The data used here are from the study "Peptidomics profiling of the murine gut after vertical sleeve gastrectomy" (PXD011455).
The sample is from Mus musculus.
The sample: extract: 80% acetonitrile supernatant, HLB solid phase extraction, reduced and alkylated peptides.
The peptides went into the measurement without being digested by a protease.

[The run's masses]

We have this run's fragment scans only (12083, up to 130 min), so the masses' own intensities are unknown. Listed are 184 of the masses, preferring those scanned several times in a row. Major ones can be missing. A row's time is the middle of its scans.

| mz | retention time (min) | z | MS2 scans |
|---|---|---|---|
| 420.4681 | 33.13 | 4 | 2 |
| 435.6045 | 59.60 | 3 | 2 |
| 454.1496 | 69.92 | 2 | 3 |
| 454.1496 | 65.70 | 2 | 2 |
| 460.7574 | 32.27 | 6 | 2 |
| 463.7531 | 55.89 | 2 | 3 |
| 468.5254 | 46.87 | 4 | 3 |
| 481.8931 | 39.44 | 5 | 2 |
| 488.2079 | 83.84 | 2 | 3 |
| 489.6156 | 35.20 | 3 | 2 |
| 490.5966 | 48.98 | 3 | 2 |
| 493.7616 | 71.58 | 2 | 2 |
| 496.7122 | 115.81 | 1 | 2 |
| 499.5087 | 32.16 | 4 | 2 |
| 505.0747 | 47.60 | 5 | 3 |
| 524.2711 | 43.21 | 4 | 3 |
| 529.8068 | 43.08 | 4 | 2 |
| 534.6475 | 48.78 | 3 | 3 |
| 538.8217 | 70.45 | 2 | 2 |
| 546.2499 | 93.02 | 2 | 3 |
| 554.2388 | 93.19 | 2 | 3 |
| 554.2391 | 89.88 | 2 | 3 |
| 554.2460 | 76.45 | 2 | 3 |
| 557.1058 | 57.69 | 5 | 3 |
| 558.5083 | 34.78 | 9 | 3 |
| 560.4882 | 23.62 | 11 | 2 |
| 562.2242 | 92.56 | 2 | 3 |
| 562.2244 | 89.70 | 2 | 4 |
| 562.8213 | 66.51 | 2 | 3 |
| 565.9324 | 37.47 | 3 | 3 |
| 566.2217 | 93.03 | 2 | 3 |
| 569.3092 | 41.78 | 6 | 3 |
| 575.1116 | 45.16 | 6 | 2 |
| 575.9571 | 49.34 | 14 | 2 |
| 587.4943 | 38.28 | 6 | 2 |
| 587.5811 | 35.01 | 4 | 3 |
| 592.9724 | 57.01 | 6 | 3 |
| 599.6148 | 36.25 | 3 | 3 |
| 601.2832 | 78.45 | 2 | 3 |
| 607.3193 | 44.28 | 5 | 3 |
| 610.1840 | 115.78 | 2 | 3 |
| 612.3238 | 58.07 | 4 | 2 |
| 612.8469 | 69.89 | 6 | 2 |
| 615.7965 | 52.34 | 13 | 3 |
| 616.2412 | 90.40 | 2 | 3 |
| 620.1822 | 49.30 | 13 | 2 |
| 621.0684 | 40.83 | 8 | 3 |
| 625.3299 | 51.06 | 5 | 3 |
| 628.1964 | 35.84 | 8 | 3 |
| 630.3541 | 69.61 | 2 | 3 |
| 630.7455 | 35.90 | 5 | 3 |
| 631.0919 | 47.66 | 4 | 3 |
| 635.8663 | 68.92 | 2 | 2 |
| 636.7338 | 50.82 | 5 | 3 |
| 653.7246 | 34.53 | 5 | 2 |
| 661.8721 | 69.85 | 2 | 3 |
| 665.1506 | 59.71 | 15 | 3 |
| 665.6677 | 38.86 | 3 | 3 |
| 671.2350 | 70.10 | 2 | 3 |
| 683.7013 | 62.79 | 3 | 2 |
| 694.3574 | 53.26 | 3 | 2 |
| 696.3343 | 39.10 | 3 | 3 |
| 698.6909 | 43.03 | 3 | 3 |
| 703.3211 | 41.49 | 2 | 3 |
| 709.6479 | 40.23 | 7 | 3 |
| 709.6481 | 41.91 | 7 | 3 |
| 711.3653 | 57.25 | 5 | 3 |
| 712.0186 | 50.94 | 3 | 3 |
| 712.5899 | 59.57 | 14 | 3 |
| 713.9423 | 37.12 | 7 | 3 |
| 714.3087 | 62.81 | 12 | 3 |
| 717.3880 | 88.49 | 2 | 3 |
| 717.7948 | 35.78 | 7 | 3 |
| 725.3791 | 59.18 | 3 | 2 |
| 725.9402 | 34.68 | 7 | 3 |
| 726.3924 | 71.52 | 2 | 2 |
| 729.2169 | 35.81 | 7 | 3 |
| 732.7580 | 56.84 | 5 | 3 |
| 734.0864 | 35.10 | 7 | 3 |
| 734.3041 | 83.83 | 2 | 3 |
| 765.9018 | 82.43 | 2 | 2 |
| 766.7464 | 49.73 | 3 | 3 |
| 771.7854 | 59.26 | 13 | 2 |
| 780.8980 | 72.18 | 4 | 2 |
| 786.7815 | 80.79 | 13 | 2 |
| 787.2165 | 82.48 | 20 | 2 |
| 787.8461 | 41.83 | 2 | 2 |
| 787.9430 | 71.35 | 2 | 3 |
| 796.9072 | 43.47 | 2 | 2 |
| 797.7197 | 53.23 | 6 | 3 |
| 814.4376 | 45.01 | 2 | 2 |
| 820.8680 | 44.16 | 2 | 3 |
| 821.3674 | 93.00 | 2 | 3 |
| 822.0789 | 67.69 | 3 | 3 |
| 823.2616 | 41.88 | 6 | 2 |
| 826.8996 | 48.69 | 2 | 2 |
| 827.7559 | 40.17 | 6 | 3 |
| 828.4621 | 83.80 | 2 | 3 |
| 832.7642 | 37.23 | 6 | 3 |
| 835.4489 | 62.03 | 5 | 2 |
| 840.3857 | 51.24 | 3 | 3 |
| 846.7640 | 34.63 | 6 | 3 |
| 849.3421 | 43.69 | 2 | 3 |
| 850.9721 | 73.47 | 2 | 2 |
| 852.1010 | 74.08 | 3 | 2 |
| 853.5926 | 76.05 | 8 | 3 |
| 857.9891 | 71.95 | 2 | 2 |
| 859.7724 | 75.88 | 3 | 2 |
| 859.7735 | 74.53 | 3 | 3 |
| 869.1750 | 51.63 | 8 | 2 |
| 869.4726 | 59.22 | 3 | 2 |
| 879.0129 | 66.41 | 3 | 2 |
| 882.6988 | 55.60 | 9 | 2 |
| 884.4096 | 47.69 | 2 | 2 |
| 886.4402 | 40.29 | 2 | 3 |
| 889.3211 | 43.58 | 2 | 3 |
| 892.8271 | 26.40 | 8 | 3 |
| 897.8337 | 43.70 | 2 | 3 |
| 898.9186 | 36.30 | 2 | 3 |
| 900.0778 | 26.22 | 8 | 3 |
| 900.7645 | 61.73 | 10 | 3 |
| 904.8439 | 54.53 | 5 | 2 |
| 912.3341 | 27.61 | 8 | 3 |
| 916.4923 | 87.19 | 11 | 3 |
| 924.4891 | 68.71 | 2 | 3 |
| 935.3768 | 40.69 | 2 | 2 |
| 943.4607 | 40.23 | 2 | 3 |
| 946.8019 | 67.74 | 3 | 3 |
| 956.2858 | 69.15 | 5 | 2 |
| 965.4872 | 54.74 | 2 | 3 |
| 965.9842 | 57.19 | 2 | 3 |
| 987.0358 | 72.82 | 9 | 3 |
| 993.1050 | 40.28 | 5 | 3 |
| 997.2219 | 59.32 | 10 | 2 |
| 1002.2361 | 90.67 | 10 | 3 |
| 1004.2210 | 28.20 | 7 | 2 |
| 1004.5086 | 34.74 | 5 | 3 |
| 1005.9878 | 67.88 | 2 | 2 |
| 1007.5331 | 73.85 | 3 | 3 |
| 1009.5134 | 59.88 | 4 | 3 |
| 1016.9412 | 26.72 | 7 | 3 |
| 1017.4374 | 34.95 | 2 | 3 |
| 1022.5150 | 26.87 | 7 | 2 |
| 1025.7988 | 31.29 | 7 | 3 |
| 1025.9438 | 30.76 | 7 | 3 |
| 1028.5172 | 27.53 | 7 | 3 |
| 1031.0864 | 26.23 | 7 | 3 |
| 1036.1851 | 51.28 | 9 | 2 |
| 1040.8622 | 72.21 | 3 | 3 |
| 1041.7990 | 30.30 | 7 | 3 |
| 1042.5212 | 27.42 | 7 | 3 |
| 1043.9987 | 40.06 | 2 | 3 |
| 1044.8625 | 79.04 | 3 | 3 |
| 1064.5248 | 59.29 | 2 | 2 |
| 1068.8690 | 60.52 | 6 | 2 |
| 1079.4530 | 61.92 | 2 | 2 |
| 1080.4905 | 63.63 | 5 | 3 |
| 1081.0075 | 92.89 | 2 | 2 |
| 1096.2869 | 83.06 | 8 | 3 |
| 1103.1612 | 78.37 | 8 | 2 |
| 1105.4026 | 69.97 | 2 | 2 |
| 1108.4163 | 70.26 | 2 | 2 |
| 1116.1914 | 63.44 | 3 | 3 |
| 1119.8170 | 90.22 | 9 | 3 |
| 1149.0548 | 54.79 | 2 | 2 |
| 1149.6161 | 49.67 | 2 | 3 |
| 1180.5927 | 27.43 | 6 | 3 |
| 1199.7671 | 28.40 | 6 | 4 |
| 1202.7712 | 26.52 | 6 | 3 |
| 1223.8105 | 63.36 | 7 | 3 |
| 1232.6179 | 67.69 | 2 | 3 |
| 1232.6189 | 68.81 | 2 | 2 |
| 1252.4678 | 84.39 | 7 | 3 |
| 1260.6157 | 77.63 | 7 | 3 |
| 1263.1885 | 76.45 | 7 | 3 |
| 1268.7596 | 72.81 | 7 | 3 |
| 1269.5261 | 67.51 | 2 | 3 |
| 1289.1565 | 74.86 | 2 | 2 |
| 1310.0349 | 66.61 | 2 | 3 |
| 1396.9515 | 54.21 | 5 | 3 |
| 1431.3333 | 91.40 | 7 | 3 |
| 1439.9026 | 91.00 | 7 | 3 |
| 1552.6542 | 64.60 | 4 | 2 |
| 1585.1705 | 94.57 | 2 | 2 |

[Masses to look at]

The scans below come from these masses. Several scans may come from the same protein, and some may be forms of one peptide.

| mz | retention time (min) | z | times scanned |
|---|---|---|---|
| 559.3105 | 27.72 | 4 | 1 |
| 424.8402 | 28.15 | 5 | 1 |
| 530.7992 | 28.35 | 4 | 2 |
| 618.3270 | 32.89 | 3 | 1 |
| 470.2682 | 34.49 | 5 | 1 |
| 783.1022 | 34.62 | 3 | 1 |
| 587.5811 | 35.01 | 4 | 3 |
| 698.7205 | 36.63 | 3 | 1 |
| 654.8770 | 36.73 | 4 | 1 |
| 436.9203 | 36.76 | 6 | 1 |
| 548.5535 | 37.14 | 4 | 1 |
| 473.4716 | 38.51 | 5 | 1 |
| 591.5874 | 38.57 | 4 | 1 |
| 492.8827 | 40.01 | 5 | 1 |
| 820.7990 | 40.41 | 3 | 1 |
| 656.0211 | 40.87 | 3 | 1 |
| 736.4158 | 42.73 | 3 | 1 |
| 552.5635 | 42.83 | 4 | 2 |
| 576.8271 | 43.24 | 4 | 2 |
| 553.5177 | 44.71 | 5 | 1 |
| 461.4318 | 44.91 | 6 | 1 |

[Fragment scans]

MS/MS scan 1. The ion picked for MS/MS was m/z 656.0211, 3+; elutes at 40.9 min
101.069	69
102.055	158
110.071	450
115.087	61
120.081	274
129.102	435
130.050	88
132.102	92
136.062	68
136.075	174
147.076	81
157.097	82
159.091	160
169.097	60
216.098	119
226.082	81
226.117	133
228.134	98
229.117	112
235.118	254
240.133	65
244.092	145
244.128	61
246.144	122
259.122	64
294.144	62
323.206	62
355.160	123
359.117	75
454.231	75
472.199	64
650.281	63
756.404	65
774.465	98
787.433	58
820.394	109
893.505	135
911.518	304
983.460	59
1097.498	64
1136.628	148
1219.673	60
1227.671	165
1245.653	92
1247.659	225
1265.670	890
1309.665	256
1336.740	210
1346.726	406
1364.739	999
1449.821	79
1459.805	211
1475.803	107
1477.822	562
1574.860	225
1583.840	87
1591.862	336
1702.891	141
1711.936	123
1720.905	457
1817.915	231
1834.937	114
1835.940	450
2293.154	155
Marked peaks:
mz,ion
132.102,y1 +L
246.144,y2 +N
235.118,b2 +HP
911.518,b8
1136.628,b10 +PQ
1265.670,b11 +E
1364.739,b12 +V
1477.822,b13 +L
1591.862,b14 +N
1720.905,b15 +E
1834.937,b16 +N
228.134,y2-H2O
229.117,y2-NH3
472.199,y4-NH3
893.505,b8-H2O
1247.659,b11-H2O
1346.726,b12-H2O
1459.805,b13-H2O
787.433,b14-H2O 2+
1702.891,b15-H2O
1817.915,b16-NH3
1336.740,a12
1449.821,a13
216.098,NE-CO internal
226.082,NE-H2O internal
226.117,PQ internal
244.092,NE internal
355.160,PQE internal
454.231,PQEV internal
102.055,imm. E
110.071,imm. H
Peptide: HPIKHQGLPQEVLNENL
Chance of being right: 99%

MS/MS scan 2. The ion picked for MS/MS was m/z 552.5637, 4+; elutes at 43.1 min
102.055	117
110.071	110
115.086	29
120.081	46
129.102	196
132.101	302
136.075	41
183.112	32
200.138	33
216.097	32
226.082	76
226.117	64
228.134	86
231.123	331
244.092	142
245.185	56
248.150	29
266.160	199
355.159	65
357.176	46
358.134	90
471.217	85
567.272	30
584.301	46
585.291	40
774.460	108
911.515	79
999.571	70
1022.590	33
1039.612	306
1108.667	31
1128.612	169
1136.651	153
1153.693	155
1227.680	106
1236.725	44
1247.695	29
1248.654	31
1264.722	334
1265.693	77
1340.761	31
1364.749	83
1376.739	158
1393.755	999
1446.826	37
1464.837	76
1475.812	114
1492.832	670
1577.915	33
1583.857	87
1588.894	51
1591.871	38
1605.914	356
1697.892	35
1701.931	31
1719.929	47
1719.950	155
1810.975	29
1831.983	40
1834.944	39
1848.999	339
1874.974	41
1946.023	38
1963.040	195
Marked peaks:
mz,ion
132.101,y1 +L
245.185,y2 +L
266.160,b2 +KH
1039.612,b9
1264.722,b11 +PQ
1393.755,b12 +E
1492.832,b13 +V
1605.914,b14 +L
1719.950,b15 +N
1848.999,b16 +E
1963.040,b17 +N
584.301,y5-H2O
585.291,y5-NH3
248.150,b2-H2O
1022.590,b9-NH3
1247.695,b11-NH3
1376.739,b12-NH3
1475.812,b13-NH3
1588.894,b14-NH3
1831.983,b16-NH3
1946.023,b17-NH3
1236.725,a11
1464.837,a13
1577.915,a14
200.138,LN-CO internal
216.097,NE-CO internal
226.082,NE-H2O internal
226.117,PQ internal
228.134,LN internal
244.092,NE internal
355.159,PQE internal
357.176,QEV internal
358.134,NEN internal
471.217,LNEN internal
102.055,imm. E
110.071,imm. H
Peptide: KHPIKHQGLPQEVLNENLL
Chance of being right: 99%

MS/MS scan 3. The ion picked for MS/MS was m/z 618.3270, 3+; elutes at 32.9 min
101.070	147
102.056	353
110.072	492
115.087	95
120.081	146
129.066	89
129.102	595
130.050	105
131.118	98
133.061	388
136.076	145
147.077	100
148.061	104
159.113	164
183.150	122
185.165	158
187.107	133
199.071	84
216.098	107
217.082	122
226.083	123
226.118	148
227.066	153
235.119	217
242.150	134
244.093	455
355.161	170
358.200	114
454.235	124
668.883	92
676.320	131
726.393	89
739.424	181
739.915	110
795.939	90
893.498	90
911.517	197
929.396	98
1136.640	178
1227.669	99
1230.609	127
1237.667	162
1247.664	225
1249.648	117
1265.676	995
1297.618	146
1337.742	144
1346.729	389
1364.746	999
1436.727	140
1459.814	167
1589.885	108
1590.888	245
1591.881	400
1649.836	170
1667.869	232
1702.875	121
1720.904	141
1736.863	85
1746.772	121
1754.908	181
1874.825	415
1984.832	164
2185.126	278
Compared with scan 1, this peptide measures about 113.08 Da lighter. The peaks in common include scan 1's b2, b8, b10, b11, b12, b14 and b15. Shifted by that mass: scan 1's y2 to 133.061 (y1 here).
Marked peaks:
mz,ion
133.061,y1 +N
235.119,b2 +HP
911.517,b8
1136.640,b10 +PQ
1265.676,b11 +E
1364.746,b12 +V
739.424,b13 2+ +L
1591.881,b14 +N
1720.904,b15 +E
244.093,y2-H2O
893.498,b8-H2O
1247.664,b11-H2O
1346.729,b12-H2O
1459.814,b13-H2O
1702.875,b15-H2O
226.118,PQ internal
355.161,PQE internal
101.070,imm. Q
102.056,imm. E
110.072,imm. H
Peptide: HPIKHQGLPQEVLNEN
Chance of being right: 99%

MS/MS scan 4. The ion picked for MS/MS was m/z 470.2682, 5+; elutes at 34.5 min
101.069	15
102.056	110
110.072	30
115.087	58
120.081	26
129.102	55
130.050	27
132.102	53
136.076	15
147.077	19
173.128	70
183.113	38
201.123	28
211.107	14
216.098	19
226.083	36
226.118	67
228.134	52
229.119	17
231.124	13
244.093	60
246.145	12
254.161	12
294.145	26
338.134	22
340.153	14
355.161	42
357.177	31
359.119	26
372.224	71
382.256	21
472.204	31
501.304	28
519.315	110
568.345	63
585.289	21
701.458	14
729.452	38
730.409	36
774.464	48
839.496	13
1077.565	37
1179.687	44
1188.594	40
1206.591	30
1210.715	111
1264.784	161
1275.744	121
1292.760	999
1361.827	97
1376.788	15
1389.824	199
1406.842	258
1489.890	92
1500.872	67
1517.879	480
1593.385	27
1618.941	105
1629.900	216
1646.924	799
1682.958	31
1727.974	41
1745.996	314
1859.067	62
Against scan 1, this peptide measures about 381.26 Da heavier. Recurring here: that scan's y1 and y2. Shifted by that mass: that scan's b8 to 1292.760 (b11 here), b10 to 1517.879 (b13 here), b11 to 1646.924 (b14 here), b12 to 1745.996 (b15 here), b13 to 1859.067 (b16 here).
Marked peaks:
mz,ion
132.102,y1 +L
246.145,y2 +N
254.161,b2 +RP
382.256,b3 +K
519.315,b4 +H
729.452,b6 +PI
1179.687,b10
1292.760,b11 +L
1389.824,b12 +P
1517.879,b13 +Q
1646.924,b14 +E
1745.996,b15 +V
1859.067,b16 +L
228.134,y2-H2O
229.119,y2-NH3
357.177,y3-H2O
472.204,y4-NH3
585.289,y5-NH3
501.304,b4-H2O
1275.744,b11-NH3
1629.900,b14-NH3
1727.974,b15-H2O
701.458,a6
1361.827,a12
1489.890,a13
216.098,NE-CO internal
226.083,NE-H2O internal
226.118,PQ internal
244.093,NE internal
355.161,PQE internal
102.056,imm. E
110.072,imm. H
Peptide: RPKHPIKHQGLPQEVLNENL
Chance of being right: 99%
Probably mixed in: SLSQSKVLPVPQK (3+, m/z 470.95): b2 201.123, y3 372.224, y5 568.345, b7 730.409, y11 1210.715

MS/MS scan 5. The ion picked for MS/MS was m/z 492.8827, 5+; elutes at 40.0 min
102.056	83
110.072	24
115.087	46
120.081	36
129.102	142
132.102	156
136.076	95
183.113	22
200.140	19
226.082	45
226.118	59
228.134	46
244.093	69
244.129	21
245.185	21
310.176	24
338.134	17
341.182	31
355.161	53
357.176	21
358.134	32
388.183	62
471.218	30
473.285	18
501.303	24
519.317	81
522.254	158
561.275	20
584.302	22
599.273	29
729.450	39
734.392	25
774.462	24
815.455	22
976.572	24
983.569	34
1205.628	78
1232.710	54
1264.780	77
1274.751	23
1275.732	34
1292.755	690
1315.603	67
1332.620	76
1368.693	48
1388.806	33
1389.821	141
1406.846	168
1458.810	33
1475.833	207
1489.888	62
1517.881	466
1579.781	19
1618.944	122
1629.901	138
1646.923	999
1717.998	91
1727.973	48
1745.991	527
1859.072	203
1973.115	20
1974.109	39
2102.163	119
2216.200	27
Relative to scan 4, this peptide measures about 113.07 Da heavier. The peaks in common include that scan's b4, b6, b12, b13, b14, b15, b16 and y1.
Marked peaks:
mz,ion
132.102,y1 +L
245.185,y2 +L
519.317,b4
729.450,b6 +PI
1389.821,b12
1517.881,b13 +Q
1646.923,b14 +E
1745.991,b15 +V
1859.072,b16 +L
1973.115,b17 +N
2102.163,b18 +E
2216.200,b19 +N
584.302,y5-H2O
501.303,b4-H2O
1274.751,b11-H2O
1275.732,b11-NH3
1629.901,b14-NH3
815.455,b14-NH3 2+
1727.973,b15-H2O
1489.888,a13
1717.998,a15
200.140,LN-CO internal
226.082,NE-H2O internal
226.118,PQ internal
228.134,LN internal
244.093,NE internal
355.161,PQE internal
357.176,QEV internal
358.134,NEN internal
471.218,LNEN internal
102.056,imm. E
110.072,imm. H
1974.109,b17 isotope
Peptide: RPKHPIKHQGLPQEVLNENLL
Chance of being right: 99%

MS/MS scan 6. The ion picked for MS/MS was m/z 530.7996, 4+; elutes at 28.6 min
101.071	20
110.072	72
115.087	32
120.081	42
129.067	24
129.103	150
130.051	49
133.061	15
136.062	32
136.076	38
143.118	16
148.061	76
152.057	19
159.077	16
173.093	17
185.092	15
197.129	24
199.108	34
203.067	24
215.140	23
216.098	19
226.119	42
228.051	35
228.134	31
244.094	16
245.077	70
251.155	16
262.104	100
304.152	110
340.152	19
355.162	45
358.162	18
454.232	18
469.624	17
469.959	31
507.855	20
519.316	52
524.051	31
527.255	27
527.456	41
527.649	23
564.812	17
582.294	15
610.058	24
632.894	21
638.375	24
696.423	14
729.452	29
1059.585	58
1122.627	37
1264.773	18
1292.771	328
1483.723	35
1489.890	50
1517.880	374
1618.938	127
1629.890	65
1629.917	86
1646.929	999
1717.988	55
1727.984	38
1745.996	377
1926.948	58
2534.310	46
Relative to scan 4, the neutral mass is about 227.14 Da lighter. The peaks in common include scan 4's b4, b6, b11, b13, b14 and b15.
Marked peaks:
mz,ion
148.061,y1 +E
262.104,y2 +N
519.316,b4
729.452,b6 +PI
1292.771,b11
1517.880,b13 +PQ
1646.929,b14 +E
1745.996,b15 +V
130.051,y1-H2O
244.094,y2-H2O
245.077,y2-NH3
358.162,y3-NH3
251.155,b4-H2O 2+
638.375,b11-NH3 2+
1629.890,b14-NH3
1727.984,b15-H2O
1264.773,a11
1489.890,a13
1618.938,a14
226.119,PQ internal
228.134,LN internal
355.162,PQE internal
454.232,PQEV internal
101.071,imm. Q
110.072,imm. H
Peptide: RPKHPIKHQGLPQEVLNE
Chance of being right: 90%

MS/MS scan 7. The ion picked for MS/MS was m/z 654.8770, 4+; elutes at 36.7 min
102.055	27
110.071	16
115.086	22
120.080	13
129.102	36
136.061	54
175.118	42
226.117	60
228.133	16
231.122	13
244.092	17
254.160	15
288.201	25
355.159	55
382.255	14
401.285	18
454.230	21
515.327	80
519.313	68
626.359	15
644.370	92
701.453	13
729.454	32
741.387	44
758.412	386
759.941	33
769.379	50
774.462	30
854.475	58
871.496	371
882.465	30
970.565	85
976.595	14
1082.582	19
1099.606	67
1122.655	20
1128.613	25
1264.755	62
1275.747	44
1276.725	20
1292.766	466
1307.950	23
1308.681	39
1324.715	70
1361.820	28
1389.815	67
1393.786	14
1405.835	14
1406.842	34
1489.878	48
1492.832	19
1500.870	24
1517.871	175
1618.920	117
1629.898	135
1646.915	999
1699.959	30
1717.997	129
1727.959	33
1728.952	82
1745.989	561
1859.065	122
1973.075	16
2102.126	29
Against scan 5, this peptide measures about 156.10 Da heavier. Shared peaks include scan 5's b4, b6, b12, b13, b14, b15 and b16. Shifted by that mass: that scan's y1 to 288.201 (y2 here), y2 to 401.285 (y3 here).
Marked peaks:
mz,ion
175.118,y1 +R
288.201,y2 +L
401.285,y3 +L
515.327,y4 +N
644.370,y5 +E
758.412,y6 +N
871.496,y7 +L
970.565,y8 +V
1099.606,y9 +E
1324.715,y11 +PQ
254.160,b2 +RP
382.255,b3 +K
519.313,b4 +H
729.454,b6 +PI
1122.655,b9 +KHQ
1292.766,b11 +GL
1389.815,b12 +P
1517.871,b13 +Q
1646.915,b14 +E
1745.989,b15 +V
1859.065,b16 +L
626.359,y5-H2O
741.387,y6-NH3
854.475,y7-NH3
1082.582,y9-NH3
976.595,b8-H2O
1275.747,b11-NH3
1629.898,b14-NH3
1727.959,b15-H2O
1728.952,b15-NH3
701.453,a6
1361.820,a12
1489.878,a13
1618.920,a14
1717.997,a15
226.117,PQ internal
228.133,LN internal
244.092,NE internal
355.159,PQE internal
454.230,PQEV internal
102.055,imm. E
110.071,imm. H
Peptide: RPKHPIKHQGLPQEVLNENLLR
Chance of being right: 99%

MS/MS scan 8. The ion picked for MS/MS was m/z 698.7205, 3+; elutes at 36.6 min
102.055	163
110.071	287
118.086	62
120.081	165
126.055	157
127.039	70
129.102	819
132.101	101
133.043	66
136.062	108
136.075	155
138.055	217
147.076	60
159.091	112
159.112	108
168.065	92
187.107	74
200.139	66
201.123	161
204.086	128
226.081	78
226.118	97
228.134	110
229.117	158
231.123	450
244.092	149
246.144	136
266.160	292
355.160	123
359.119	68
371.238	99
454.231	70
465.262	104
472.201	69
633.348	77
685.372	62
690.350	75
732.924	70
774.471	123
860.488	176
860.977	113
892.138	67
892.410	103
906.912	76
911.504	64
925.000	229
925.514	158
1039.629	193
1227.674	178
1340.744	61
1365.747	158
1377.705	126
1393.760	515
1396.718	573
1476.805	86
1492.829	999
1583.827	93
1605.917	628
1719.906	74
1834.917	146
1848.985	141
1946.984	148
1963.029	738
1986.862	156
Against scan 2, this peptide measures about 113.09 Da lighter. The peaks in common include scan 2's b2, b9, b12, b13, b14, b16, b17 and y1.
Marked peaks:
mz,ion
132.101,y1 +L
246.144,y2 +N
266.160,b2 +KH
1039.629,b9
1393.760,b12 +PQE
1492.829,b13 +V
1605.917,b14 +L
860.488,b15 2+ +N
1848.985,b16 +E
925.000,b16 2+
1963.029,b17 +N
228.134,y2-H2O
229.117,y2-NH3
472.201,y4-NH3
226.081,NE-H2O internal
226.118,PQ internal
244.092,NE internal
355.160,PQE internal
454.231,PQEV internal
102.055,imm. E
110.071,imm. H
Peptide: KHPIKHQGLPQEVLNENL
Chance of being right: 90%

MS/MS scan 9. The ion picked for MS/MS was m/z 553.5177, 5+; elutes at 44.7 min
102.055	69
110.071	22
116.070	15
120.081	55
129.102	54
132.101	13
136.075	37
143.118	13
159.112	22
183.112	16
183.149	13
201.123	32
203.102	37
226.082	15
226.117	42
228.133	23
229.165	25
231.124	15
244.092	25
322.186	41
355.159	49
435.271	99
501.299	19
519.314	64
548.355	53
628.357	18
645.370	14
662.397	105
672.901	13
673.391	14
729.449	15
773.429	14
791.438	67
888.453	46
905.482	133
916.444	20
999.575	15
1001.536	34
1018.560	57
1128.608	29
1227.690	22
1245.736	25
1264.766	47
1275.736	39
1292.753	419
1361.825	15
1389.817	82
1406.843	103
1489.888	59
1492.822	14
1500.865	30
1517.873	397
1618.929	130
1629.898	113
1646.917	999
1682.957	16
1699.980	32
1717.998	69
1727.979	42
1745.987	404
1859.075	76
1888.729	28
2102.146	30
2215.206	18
Against scan 7, the neutral mass is about 147.07 Da heavier. Shared peaks include scan 7's b4, b6, b11, b12, b13, b14, b15 and b16. Shifted by that mass: that scan's y1 to 322.186 (y2 here), y2 to 435.271 (y3 here), y3 to 548.355 (y4 here), y4 to 662.397 (y5 here), y5 to 791.438 (y6 here).
Marked peaks:
mz,ion
322.186,y2 +RF
435.271,y3 +L
548.355,y4 +L
662.397,y5 +N
791.438,y6 +E
905.482,y7 +N
1018.560,y8 +L
519.314,b4
729.449,b6 +PI
1292.753,b11
1389.817,b12 +P
1517.873,b13 +Q
1646.917,b14 +E
1745.987,b15 +V
1859.075,b16 +L
2102.146,b18 +NE
645.370,y5-NH3
773.429,y6-H2O
888.453,y7-NH3
1001.536,y8-NH3
501.299,b4-H2O
1275.736,b11-NH3
1500.865,b13-NH3
1629.898,b14-NH3
1727.979,b15-H2O
1264.766,a11
1361.825,a12
1489.888,a13
1618.929,a14
1717.998,a15
226.082,NE-H2O internal
226.117,PQ internal
228.133,LN internal
244.092,NE internal
355.159,PQE internal
102.055,imm. E
110.071,imm. H
120.081,imm. F
Peptide: RPKHPIKHQGLPQEVLNENLLRF
Chance of being right: 99%

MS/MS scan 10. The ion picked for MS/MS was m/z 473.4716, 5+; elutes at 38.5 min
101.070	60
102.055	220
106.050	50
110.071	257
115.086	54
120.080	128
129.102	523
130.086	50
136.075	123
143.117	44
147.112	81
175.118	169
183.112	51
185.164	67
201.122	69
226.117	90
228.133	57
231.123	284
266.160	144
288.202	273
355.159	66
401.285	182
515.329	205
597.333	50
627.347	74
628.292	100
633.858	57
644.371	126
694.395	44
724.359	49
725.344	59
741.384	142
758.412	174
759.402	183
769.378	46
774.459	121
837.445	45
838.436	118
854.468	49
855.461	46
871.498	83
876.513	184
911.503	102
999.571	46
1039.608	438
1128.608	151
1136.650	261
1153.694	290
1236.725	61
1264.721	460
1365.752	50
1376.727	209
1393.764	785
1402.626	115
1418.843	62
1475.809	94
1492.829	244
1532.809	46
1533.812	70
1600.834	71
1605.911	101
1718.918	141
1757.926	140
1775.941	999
Compared with scan 2, this peptide measures about 156.10 Da heavier. The peaks in common include that scan's b2, b9, b11, b12, b13 and b14. Shifted by that mass: scan 2's y1 to 288.202 (y2 here), y2 to 401.285 (y3 here).
Marked peaks:
mz,ion
175.118,y1 +R
288.202,y2 +L
401.285,y3 +L
515.329,y4 +N
644.371,y5 +E
758.412,y6 +N
871.498,y7 +L
266.160,b2 +KH
1039.608,b9
1264.721,b11 +PQ
1393.764,b12 +E
1492.829,b13 +V
1605.911,b14 +L
627.347,y5-NH3
741.384,y6-NH3
854.468,y7-NH3
1376.727,b12-NH3
1475.809,b13-NH3
1236.725,a11
226.117,PQ internal
228.133,LN internal
355.159,PQE internal
101.070,imm. Q
102.055,imm. E
110.071,imm. H
Peptide: KHPIKHQGLPQEVLNENLLR
Chance of being right: 99%

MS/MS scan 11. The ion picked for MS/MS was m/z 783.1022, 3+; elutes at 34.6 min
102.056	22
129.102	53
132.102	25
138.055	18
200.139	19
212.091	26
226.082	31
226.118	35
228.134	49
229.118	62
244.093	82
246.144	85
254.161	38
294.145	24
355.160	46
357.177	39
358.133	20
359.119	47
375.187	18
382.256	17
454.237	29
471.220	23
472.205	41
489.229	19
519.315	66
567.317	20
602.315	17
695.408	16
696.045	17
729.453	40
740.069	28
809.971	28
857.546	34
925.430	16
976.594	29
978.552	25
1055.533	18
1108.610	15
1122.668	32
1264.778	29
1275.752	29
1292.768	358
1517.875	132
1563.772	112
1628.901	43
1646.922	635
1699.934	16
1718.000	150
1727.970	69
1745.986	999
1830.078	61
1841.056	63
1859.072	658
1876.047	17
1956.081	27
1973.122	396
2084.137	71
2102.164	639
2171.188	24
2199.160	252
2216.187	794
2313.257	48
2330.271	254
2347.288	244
Same neutral mass as scan 4, at another charge and at about the same time. The peaks in common include that scan's b6, b11, b13, b14, b15, b16, y1 and y2.
Marked peaks:
mz,ion
132.102,y1 +L
246.144,y2 +N
375.187,y3 +E
489.229,y4 +N
602.315,y5 +L
1055.533,y9
254.161,b2 +RP
382.256,b3 +K
519.315,b4 +H
729.453,b6 +PI
857.546,b7 +K
1122.668,b9 +HQ
1292.768,b11 +GL
695.408,b12 2+ +P
1517.875,b13 +Q
1646.922,b14 +E
1745.986,b15 +V
1859.072,b16 +L
1973.122,b17 +N
2102.164,b18 +E
2216.187,b19 +N
1108.610,b19 2+
228.134,y2-H2O
229.118,y2-NH3
357.177,y3-H2O
471.220,y4-H2O
472.205,y4-NH3
976.594,b8-H2O
1275.752,b11-NH3
1628.901,b14-H2O
1727.970,b15-H2O
1841.056,b16-H2O
1956.081,b17-NH3
978.552,b17-NH3 2+
2084.137,b18-H2O
2199.160,b19-NH3
1264.778,a11
1718.000,a15
2347.288,prec
226.082,NE-H2O internal
226.118,PQ internal
244.093,NE internal
355.160,PQE internal
358.133,NEN internal
567.317,PQEVL internal
102.056,imm. E
Peptide: RPKHPIKHQGLPQEVLNENL
Chance of being right: 99%

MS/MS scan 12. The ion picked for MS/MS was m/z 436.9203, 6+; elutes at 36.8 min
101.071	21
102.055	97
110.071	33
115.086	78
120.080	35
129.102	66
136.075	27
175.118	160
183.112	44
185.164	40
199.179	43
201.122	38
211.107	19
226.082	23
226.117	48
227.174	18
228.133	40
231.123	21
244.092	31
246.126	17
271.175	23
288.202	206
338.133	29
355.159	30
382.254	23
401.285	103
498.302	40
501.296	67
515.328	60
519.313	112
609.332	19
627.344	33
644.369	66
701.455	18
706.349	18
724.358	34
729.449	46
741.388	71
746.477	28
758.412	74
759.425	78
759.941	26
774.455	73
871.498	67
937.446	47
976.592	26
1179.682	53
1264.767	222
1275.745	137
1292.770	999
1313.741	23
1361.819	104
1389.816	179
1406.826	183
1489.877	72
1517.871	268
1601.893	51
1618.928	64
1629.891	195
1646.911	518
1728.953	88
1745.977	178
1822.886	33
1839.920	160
Same neutral mass as scan 7, at another charge and at about the same time. Shared peaks include scan 7's b15, y1, y2, y3, y4, y5, y6 and y7.
Marked peaks:
mz,ion
175.118,y1 +R
288.202,y2 +L
401.285,y3 +L
515.328,y4 +N
644.369,y5 +E
758.412,y6 +N
871.498,y7 +L
382.254,b3 +RPK
519.313,b4 +H
729.449,b6 +PI
1179.682,b10
1292.770,b11 +L
1389.816,b12 +P
1517.871,b13 +Q
1646.911,b14 +E
1745.977,b15 +V
271.175,y2-NH3
498.302,y4-NH3
627.344,y5-NH3
741.388,y6-NH3
976.592,b8-H2O
1275.745,b11-NH3
1629.891,b14-NH3
1728.953,b15-NH3
701.455,a6
1264.767,a11
1361.819,a12
1489.877,a13
1618.928,a14
199.179,LL-CO internal
226.082,NE-H2O internal
226.117,PQ internal
227.174,LL internal
228.133,LN internal
244.092,NE internal
355.159,PQE internal
101.071,imm. Q
102.055,imm. E
110.071,imm. H
Peptide: RPKHPIKHQGLPQEVLNENLLR
Chance of being right: 99%

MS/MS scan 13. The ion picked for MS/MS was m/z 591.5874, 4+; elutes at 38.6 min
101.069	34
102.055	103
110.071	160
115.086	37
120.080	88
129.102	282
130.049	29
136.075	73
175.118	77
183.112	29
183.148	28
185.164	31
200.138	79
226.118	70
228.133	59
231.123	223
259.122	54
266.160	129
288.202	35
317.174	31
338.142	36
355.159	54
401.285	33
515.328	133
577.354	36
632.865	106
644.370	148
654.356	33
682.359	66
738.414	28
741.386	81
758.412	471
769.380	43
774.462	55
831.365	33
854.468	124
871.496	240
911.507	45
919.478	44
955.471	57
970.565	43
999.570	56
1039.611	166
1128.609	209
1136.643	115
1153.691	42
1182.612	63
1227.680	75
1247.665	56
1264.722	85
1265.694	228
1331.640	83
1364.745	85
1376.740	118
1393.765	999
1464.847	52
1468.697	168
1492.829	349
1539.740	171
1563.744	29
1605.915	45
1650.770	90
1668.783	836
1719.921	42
Same neutral mass as scan 10, in a different charge state and at about the same time. The peaks in common include scan 10's b14, y1, y2, y3, y4, y5, y6 and y7.
Marked peaks:
mz,ion
175.118,y1 +R
288.202,y2 +L
401.285,y3 +L
515.328,y4 +N
644.370,y5 +E
758.412,y6 +N
871.496,y7 +L
970.565,y8 +V
266.160,b2 +KH
1039.611,b9
1264.722,b11 +PQ
632.865,b11 2+
1393.765,b12 +E
1492.829,b13 +V
1605.915,b14 +L
741.386,y6-NH3
854.468,y7-NH3
1376.740,b12-NH3
738.414,b13-NH3 2+
200.138,LN-CO internal
226.118,PQ internal
228.133,LN internal
355.159,PQE internal
102.055,imm. E
110.071,imm. H
Peptide: KHPIKHQGLPQEVLNENLLR
Chance of being right: 99%

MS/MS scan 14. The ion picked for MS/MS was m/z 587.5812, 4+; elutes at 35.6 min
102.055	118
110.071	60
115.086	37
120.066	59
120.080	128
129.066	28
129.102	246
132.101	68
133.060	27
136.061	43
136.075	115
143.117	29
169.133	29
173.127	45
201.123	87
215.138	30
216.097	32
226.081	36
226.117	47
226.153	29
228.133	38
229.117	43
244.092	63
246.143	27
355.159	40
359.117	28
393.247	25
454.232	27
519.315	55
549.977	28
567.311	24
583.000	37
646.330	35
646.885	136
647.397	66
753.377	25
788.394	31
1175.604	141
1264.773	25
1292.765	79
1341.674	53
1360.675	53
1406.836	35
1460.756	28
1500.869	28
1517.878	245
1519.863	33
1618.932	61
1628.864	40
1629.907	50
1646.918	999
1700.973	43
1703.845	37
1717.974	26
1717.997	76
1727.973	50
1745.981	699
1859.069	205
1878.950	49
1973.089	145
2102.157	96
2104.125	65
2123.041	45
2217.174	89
The same neutral mass as scan 4, at another charge. Recurring here: that scan's b4, b11, b13, b14, b15, b16, y1 and y2.
Marked peaks:
mz,ion
132.101,y1 +L
246.143,y2 +N
519.315,b4
1292.765,b11
646.885,b11 2+
1517.878,b13 +PQ
1646.918,b14 +E
1745.981,b15 +V
1859.069,b16 +L
2102.157,b18 +NE
228.133,y2-H2O
229.117,y2-NH3
1629.907,b14-NH3
1727.973,b15-H2O
1264.773,a11
1618.932,a14
1717.997,a15
216.097,NE-CO internal
226.081,NE-H2O internal
226.117,PQ internal
226.153,PK internal
244.092,NE internal
355.159,PQE internal
567.311,PQEVL internal
102.055,imm. E
110.071,imm. H
Peptide: RPKHPIKHQGLPQEVLNENL
Chance of being right: 90%

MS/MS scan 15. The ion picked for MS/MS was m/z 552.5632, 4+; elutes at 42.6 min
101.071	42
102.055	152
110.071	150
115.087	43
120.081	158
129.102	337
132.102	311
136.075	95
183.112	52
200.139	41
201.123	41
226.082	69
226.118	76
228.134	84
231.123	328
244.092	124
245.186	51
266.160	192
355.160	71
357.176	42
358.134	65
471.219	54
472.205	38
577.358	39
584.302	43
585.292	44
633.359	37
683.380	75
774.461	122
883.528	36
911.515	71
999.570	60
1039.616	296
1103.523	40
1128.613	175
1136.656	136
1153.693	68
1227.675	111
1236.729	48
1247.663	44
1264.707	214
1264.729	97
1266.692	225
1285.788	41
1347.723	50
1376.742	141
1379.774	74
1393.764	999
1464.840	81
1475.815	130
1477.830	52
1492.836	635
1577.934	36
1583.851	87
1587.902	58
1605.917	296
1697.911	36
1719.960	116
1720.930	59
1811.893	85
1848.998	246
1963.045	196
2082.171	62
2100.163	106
Same precursor as scan 2. The peaks in common include that scan's b12, b13, b14, b15, b16, b17, y1 and y2.
Marked peaks:
mz,ion
132.102,y1 +L
245.186,y2 +L
266.160,b2 +KH
1039.616,b9
1136.656,b10 +P
1264.729,b11 +Q
1393.764,b12 +E
1492.836,b13 +V
1605.917,b14 +L
1719.960,b15 +N
1848.998,b16 +E
1963.045,b17 +N
584.302,y5-H2O
585.292,y5-NH3
1376.742,b12-NH3
1475.815,b13-NH3
1587.902,b14-H2O
1236.729,a11
1464.840,a13
200.139,LN-CO internal
226.082,NE-H2O internal
226.118,PQ internal
228.134,LN internal
244.092,NE internal
355.160,PQE internal
357.176,QEV internal
358.134,NEN internal
471.219,LNEN internal
101.071,imm. Q
102.055,imm. E
110.071,imm. H
Peptide: KHPIKHQGLPQEVLNENLL
Chance of being right: 99%

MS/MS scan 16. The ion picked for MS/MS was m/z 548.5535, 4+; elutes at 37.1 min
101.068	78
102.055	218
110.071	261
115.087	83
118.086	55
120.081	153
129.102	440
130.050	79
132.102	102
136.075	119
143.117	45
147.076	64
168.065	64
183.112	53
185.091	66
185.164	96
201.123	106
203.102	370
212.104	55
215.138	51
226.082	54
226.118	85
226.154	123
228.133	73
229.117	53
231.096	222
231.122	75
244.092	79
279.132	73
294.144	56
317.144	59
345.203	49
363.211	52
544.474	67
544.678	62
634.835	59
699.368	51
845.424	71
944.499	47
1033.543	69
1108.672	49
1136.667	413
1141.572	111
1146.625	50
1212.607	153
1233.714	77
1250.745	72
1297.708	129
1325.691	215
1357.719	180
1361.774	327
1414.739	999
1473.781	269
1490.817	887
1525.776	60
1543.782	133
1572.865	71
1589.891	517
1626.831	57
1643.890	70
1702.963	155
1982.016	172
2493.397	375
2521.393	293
Relative to scan 8, the neutral mass is about 97.05 Da heavier. Shared peaks include that scan's y1. Moved by the same mass: that scan's b2 to 363.211 (b3 here), b9 to 1136.667 (b10 here), b12 to 1490.817 (b13 here), b13 to 1589.891 (b14 here), b14 to 1702.963 (b15 here).
Marked peaks:
mz,ion
132.102,y1 +L
226.154,b2 +PK
363.211,b3 +H
1136.667,b10
1233.714,b11 +P
1361.774,b12 +Q
1490.817,b13 +E
1589.891,b14 +V
1702.963,b15 +L
228.133,y2-H2O
229.117,y2-NH3
345.203,b3-H2O
1473.781,b13-NH3
1572.865,b14-NH3
1108.672,a10
102.055,imm. E
110.071,imm. H
Peptide: PKHPIKHQGLPQEVLNENL
Chance of being right: 95%

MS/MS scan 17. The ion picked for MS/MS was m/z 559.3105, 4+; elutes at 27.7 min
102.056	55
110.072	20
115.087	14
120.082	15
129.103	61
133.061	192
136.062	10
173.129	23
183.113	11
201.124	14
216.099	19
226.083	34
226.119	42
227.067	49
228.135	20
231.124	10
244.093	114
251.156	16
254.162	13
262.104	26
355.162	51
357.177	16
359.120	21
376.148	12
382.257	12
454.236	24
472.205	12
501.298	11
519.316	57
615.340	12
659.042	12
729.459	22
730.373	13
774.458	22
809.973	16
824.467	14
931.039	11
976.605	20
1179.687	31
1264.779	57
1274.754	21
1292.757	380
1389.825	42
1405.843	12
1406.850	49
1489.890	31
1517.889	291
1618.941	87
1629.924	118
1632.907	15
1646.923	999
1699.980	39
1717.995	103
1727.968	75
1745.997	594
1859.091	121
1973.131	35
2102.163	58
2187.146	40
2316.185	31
Relative to scan 11, the neutral mass is about 113.07 Da lighter. Shared peaks include scan 11's b4, b6, b13, b14, b15, b16, b17 and b18. Shifted by that mass: that scan's b11 to 1179.687 (b10 here), y4 to 376.148 (y3 here).
Marked peaks:
mz,ion
133.061,y1 +N
262.104,y2 +E
376.148,y3 +N
254.162,b2 +RP
382.257,b3 +K
519.316,b4 +H
729.459,b6 +PI
1179.687,b10
1389.825,b12 +LP
1517.889,b13 +Q
1646.923,b14 +E
1745.997,b15 +V
1859.091,b16 +L
1973.131,b17 +N
2102.163,b18 +E
244.093,y2-H2O
359.120,y3-NH3
472.205,y4-NH3
251.156,b4-H2O 2+
976.605,b8-H2O
1274.754,b11-H2O
1727.968,b15-H2O
1489.890,a13
1618.941,a14
1717.995,a15
226.119,PQ internal
228.135,LN internal
355.162,PQE internal
357.177,QEV internal
102.056,imm. E
110.072,imm. H
Peptide: RPKHPIKHQGLPQEVLNEN
Chance of being right: 99%

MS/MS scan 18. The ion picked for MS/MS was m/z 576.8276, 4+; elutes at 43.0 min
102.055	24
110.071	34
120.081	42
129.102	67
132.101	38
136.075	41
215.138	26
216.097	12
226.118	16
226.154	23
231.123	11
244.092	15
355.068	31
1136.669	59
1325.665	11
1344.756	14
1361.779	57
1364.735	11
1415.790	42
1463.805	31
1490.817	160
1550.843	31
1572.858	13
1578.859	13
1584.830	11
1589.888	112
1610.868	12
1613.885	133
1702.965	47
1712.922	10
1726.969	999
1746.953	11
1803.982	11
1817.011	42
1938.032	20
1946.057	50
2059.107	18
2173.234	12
Compared with scan 2, this peptide measures about 97.06 Da heavier. Recurring here: scan 2's y1. Shifted by that mass: that scan's b9 to 1136.669 (b10 here), b11 to 1361.779 (b12 here), b12 to 1490.817 (b13 here), b13 to 1589.888 (b14 here), b14 to 1702.965 (b15 here).
Marked peaks:
mz,ion
132.101,y1 +L
226.154,b2 +PK
1136.669,b10
1361.779,b12 +PQ
1490.817,b13 +E
1589.888,b14 +V
1702.965,b15 +L
1817.011,b16 +N
1946.057,b17 +E
1344.756,b12-NH3
1572.858,b14-NH3
102.055,imm. E
110.071,imm. H
Peptide: PKHPIKHQGLPQEVLNENLL
Chance of being right: 90%

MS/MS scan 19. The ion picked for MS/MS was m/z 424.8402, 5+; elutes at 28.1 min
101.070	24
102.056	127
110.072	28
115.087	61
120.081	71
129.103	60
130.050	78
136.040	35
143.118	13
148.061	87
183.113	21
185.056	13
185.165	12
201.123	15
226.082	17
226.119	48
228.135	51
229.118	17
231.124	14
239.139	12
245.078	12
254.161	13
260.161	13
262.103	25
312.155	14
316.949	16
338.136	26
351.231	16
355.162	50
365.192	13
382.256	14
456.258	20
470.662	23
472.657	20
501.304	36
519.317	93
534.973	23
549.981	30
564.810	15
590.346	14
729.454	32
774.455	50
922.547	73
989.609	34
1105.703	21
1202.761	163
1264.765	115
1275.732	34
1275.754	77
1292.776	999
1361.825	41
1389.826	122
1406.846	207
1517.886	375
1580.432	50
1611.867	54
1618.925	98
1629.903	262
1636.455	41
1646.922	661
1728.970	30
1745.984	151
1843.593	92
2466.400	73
The same neutral mass as scan 6, in a different charge state and at about the same time. The peaks in common include scan 6's b4, b6, b11, b13, b14, b15, y1 and y2.
Marked peaks:
mz,ion
148.061,y1 +E
262.103,y2 +N
254.161,b2 +RP
382.256,b3 +K
519.317,b4 +H
260.161,b4 2+
729.454,b6 +PI
590.346,b10 2+
1292.776,b11 +L
1389.826,b12 +P
1517.886,b13 +Q
1646.922,b14 +E
1745.984,b15 +V
130.050,y1-H2O
245.078,y2-NH3
501.304,b4-H2O
1275.754,b11-NH3
1629.903,b14-NH3
1728.970,b15-NH3
1361.825,a12
1618.925,a14
201.123,EV-CO internal
226.119,PQ internal
228.135,LN internal
229.118,EV internal
355.162,PQE internal
101.070,imm. Q
102.056,imm. E
110.072,imm. H
Peptide: RPKHPIKHQGLPQEVLNE
Chance of being right: 99%

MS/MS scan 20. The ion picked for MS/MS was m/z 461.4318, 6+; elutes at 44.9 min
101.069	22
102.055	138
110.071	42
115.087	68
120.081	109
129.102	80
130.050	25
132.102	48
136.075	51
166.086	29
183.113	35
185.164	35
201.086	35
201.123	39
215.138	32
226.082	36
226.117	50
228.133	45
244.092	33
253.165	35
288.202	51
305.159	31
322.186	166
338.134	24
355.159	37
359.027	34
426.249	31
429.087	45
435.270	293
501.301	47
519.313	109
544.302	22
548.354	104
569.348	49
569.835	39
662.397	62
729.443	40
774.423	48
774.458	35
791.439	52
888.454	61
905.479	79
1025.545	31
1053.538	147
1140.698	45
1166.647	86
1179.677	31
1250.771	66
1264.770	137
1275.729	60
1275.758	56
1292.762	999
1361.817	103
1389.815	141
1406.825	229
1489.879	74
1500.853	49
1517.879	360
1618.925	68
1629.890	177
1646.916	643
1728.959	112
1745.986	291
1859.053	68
Same neutral mass as scan 9, at another charge and at about the same time. Recurring here: that scan's b15, b16, y2, y3, y4, y5, y6 and y7.
Marked peaks:
mz,ion
166.086,y1 +F
322.186,y2 +R
435.270,y3 +L
548.354,y4 +L
662.397,y5 +N
791.439,y6 +E
905.479,y7 +N
519.313,b4
729.443,b6 +PI
1179.677,b10
1292.762,b11 +L
1389.815,b12 +P
1517.879,b13 +Q
1646.916,b14 +E
1745.986,b15 +V
1859.053,b16 +L
305.159,y2-NH3
888.454,y7-NH3
501.301,b4-H2O
1275.729,b11-NH3
1500.853,b13-NH3
1629.890,b14-NH3
1728.959,b15-NH3
1264.770,a11
1361.817,a12
1489.879,a13
1618.925,a14
226.082,NE-H2O internal
226.117,PQ internal
228.133,LN internal
244.092,NE internal
355.159,PQE internal
101.069,imm. Q
102.055,imm. E
110.071,imm. H
120.081,imm. F
Peptide: RPKHPIKHQGLPQEVLNENLLRF
Chance of being right: 99%

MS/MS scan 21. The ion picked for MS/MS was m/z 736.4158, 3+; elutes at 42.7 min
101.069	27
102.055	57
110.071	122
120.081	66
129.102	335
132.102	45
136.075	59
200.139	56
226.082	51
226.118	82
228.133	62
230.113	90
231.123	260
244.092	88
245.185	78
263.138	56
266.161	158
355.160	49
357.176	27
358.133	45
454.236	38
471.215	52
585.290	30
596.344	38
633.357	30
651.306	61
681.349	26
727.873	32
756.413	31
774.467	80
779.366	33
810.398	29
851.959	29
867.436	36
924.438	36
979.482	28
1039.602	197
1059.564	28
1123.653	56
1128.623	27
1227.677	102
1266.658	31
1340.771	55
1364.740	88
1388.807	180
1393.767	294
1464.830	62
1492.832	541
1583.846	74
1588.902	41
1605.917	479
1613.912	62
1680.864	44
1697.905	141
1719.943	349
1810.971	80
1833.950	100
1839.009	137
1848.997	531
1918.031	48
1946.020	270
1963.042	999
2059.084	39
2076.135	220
The same neutral mass as scan 2, at another charge and at about the same time. Recurring here: scan 2's b12, b13, b14, b15, b16, b17, y1 and y2.
Marked peaks:
mz,ion
132.102,y1 +L
245.185,y2 +L
266.161,b2 +KH
1039.602,b9
1393.767,b12 +PQE
1492.832,b13 +V
1605.917,b14 +L
1719.943,b15 +N
1848.997,b16 +E
1963.042,b17 +N
2076.135,b18 +L
585.290,y5-NH3
1588.902,b14-NH3
851.959,b15-NH3 2+
1946.020,b17-NH3
2059.084,b18-NH3
1464.830,a13
200.139,LN-CO internal
226.082,NE-H2O internal
226.118,PQ internal
228.133,LN internal
244.092,NE internal
355.160,PQE internal
357.176,QEV internal
358.133,NEN internal
471.215,LNEN internal
681.349,PQEVLN internal
101.069,imm. Q
102.055,imm. E
110.071,imm. H
Peptide: KHPIKHQGLPQEVLNENLL
Chance of being right: 99%

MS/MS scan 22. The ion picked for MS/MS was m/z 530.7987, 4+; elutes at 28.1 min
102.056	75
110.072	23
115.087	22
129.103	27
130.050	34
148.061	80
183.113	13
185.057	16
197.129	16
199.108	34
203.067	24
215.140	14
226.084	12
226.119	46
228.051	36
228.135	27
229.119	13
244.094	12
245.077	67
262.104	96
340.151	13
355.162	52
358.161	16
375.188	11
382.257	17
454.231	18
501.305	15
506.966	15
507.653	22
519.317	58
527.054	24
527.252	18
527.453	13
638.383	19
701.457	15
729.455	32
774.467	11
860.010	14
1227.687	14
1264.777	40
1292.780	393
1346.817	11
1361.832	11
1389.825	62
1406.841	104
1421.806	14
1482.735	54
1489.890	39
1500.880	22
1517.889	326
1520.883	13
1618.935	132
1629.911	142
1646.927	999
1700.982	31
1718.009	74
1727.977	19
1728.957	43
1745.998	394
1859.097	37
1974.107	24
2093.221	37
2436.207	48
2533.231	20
Same neutral mass as scan 19, at another charge and at about the same time. Recurring here: scan 19's b6, b11, b12, b13, b14, b15, y1 and y2.
Marked peaks:
mz,ion
148.061,y1 +E
262.104,y2 +N
375.188,y3 +L
382.257,b3 +RPK
519.317,b4 +H
729.455,b6 +PI
1292.780,b11
1389.825,b12 +P
1517.889,b13 +Q
1646.927,b14 +E
1745.998,b15 +V
1859.097,b16 +L
130.050,y1-H2O
244.094,y2-H2O
245.077,y2-NH3
358.161,y3-NH3
501.305,b4-H2O
638.383,b11-NH3 2+
1629.911,b14-NH3
1727.977,b15-H2O
1728.957,b15-NH3
701.457,a6
1264.777,a11
1361.832,a12
1489.890,a13
1618.935,a14
1718.009,a15
226.119,PQ internal
228.135,LN internal
229.119,EV internal
355.162,PQE internal
454.231,PQEV internal
102.056,imm. E
110.072,imm. H
Peptide: RPKHPIKHQGLPQEVLNE
Chance of being right: 99%

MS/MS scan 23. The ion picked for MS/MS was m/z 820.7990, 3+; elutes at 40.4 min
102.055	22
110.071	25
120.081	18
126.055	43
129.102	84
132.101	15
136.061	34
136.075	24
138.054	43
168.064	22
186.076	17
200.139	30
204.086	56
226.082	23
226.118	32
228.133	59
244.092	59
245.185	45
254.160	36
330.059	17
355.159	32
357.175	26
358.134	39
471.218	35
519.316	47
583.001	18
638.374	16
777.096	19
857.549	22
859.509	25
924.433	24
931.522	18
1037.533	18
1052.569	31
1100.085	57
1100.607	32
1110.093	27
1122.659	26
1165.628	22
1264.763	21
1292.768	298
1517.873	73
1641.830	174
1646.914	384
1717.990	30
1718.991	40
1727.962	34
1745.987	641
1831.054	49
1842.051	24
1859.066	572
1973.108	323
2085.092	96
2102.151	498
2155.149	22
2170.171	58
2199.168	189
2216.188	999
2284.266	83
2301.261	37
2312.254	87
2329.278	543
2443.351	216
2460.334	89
The same neutral mass as scan 5, in a different charge state and at about the same time. Shared peaks include scan 5's b14, b15, b16, b17, b18, b19, y1 and y2.
Marked peaks:
mz,ion
132.101,y1 +L
245.185,y2 +L
254.160,b2 +RP
519.316,b4 +KH
857.549,b7 +PIK
1122.659,b9 +HQ
1292.768,b11 +GL
1517.873,b13 +PQ
1646.914,b14 +E
1745.987,b15 +V
1859.066,b16 +L
1973.108,b17 +N
2102.151,b18 +E
2216.188,b19 +N
2329.278,b20 +L
638.374,b11-NH3 2+
1727.962,b15-H2O
1842.051,b16-NH3
2199.168,b19-NH3
1100.085,b19-NH3 2+
2312.254,b20-NH3
1264.763,a11
1717.990,a15
200.139,LN-CO internal
226.082,NE-H2O internal
226.118,PQ internal
228.133,LN internal
244.092,NE internal
355.159,PQE internal
357.175,QEV internal
358.134,NEN internal
471.218,LNEN internal
102.055,imm. E
110.071,imm. H
1718.991,a15 isotope
Peptide: RPKHPIKHQGLPQEVLNENLL
Chance of being right: 99%

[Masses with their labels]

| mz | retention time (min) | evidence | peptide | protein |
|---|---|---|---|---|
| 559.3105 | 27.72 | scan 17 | RPKHPIKHQGLPQEVLNEN | CSN1S1 of Bos taurus, a contaminant |
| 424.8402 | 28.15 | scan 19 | RPKHPIKHQGLPQEVLNE | CSN1S1 of Bos taurus, a contaminant |
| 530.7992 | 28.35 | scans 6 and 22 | RPKHPIKHQGLPQEVLNE | CSN1S1 of Bos taurus, a contaminant |
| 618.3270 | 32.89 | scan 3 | HPIKHQGLPQEVLNEN | CSN1S1 of Bos taurus, a contaminant |
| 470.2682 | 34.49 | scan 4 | RPKHPIKHQGLPQEVLNENL | CSN1S1 of Bos taurus, a contaminant |
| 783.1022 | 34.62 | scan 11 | RPKHPIKHQGLPQEVLNENL | CSN1S1 of Bos taurus, a contaminant |
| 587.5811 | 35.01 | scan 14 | RPKHPIKHQGLPQEVLNENL | CSN1S1 of Bos taurus, a contaminant |
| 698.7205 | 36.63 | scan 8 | KHPIKHQGLPQEVLNENL | CSN1S1 of Bos taurus, a contaminant |
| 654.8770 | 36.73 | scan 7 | RPKHPIKHQGLPQEVLNENLLR | CSN1S1 of Bos taurus, a contaminant |
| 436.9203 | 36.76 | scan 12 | RPKHPIKHQGLPQEVLNENLLR | CSN1S1 of Bos taurus, a contaminant |
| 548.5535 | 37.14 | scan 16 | PKHPIKHQGLPQEVLNENL | CSN1S1 of Bos taurus, a contaminant |
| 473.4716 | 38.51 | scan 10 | KHPIKHQGLPQEVLNENLLR | CSN1S1 of Bos taurus, a contaminant |
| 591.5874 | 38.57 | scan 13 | KHPIKHQGLPQEVLNENLLR | CSN1S1 of Bos taurus, a contaminant |
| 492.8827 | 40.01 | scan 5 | RPKHPIKHQGLPQEVLNENLL | CSN1S1 of Bos taurus, a contaminant |
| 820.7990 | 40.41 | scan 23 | RPKHPIKHQGLPQEVLNENLL | CSN1S1 of Bos taurus, a contaminant |
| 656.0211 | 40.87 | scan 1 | HPIKHQGLPQEVLNENL | CSN1S1 of Bos taurus, a contaminant |
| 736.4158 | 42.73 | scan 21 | KHPIKHQGLPQEVLNENLL | CSN1S1 of Bos taurus, a contaminant |
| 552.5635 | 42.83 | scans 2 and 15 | KHPIKHQGLPQEVLNENLL | CSN1S1 of Bos taurus, a contaminant |
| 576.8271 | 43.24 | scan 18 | PKHPIKHQGLPQEVLNENLL | CSN1S1 of Bos taurus, a contaminant |
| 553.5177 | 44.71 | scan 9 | RPKHPIKHQGLPQEVLNENLLRF | CSN1S1 of Bos taurus, a contaminant |
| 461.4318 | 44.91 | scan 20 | RPKHPIKHQGLPQEVLNENLLRF | CSN1S1 of Bos taurus, a contaminant |

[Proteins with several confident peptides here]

- Scans 1, 2, 3, 4, 5, 6, 7, 8, 9, 10, 11, 12, 13, 14, 15, 16, 17, 18, 19, 20, 21, 22 and 23: 13 peptides of Alpha-S1-casein (CSN1S1, P02662, Bos taurus), a common contaminant. These scans cover residues 16-38 of its 214 residues.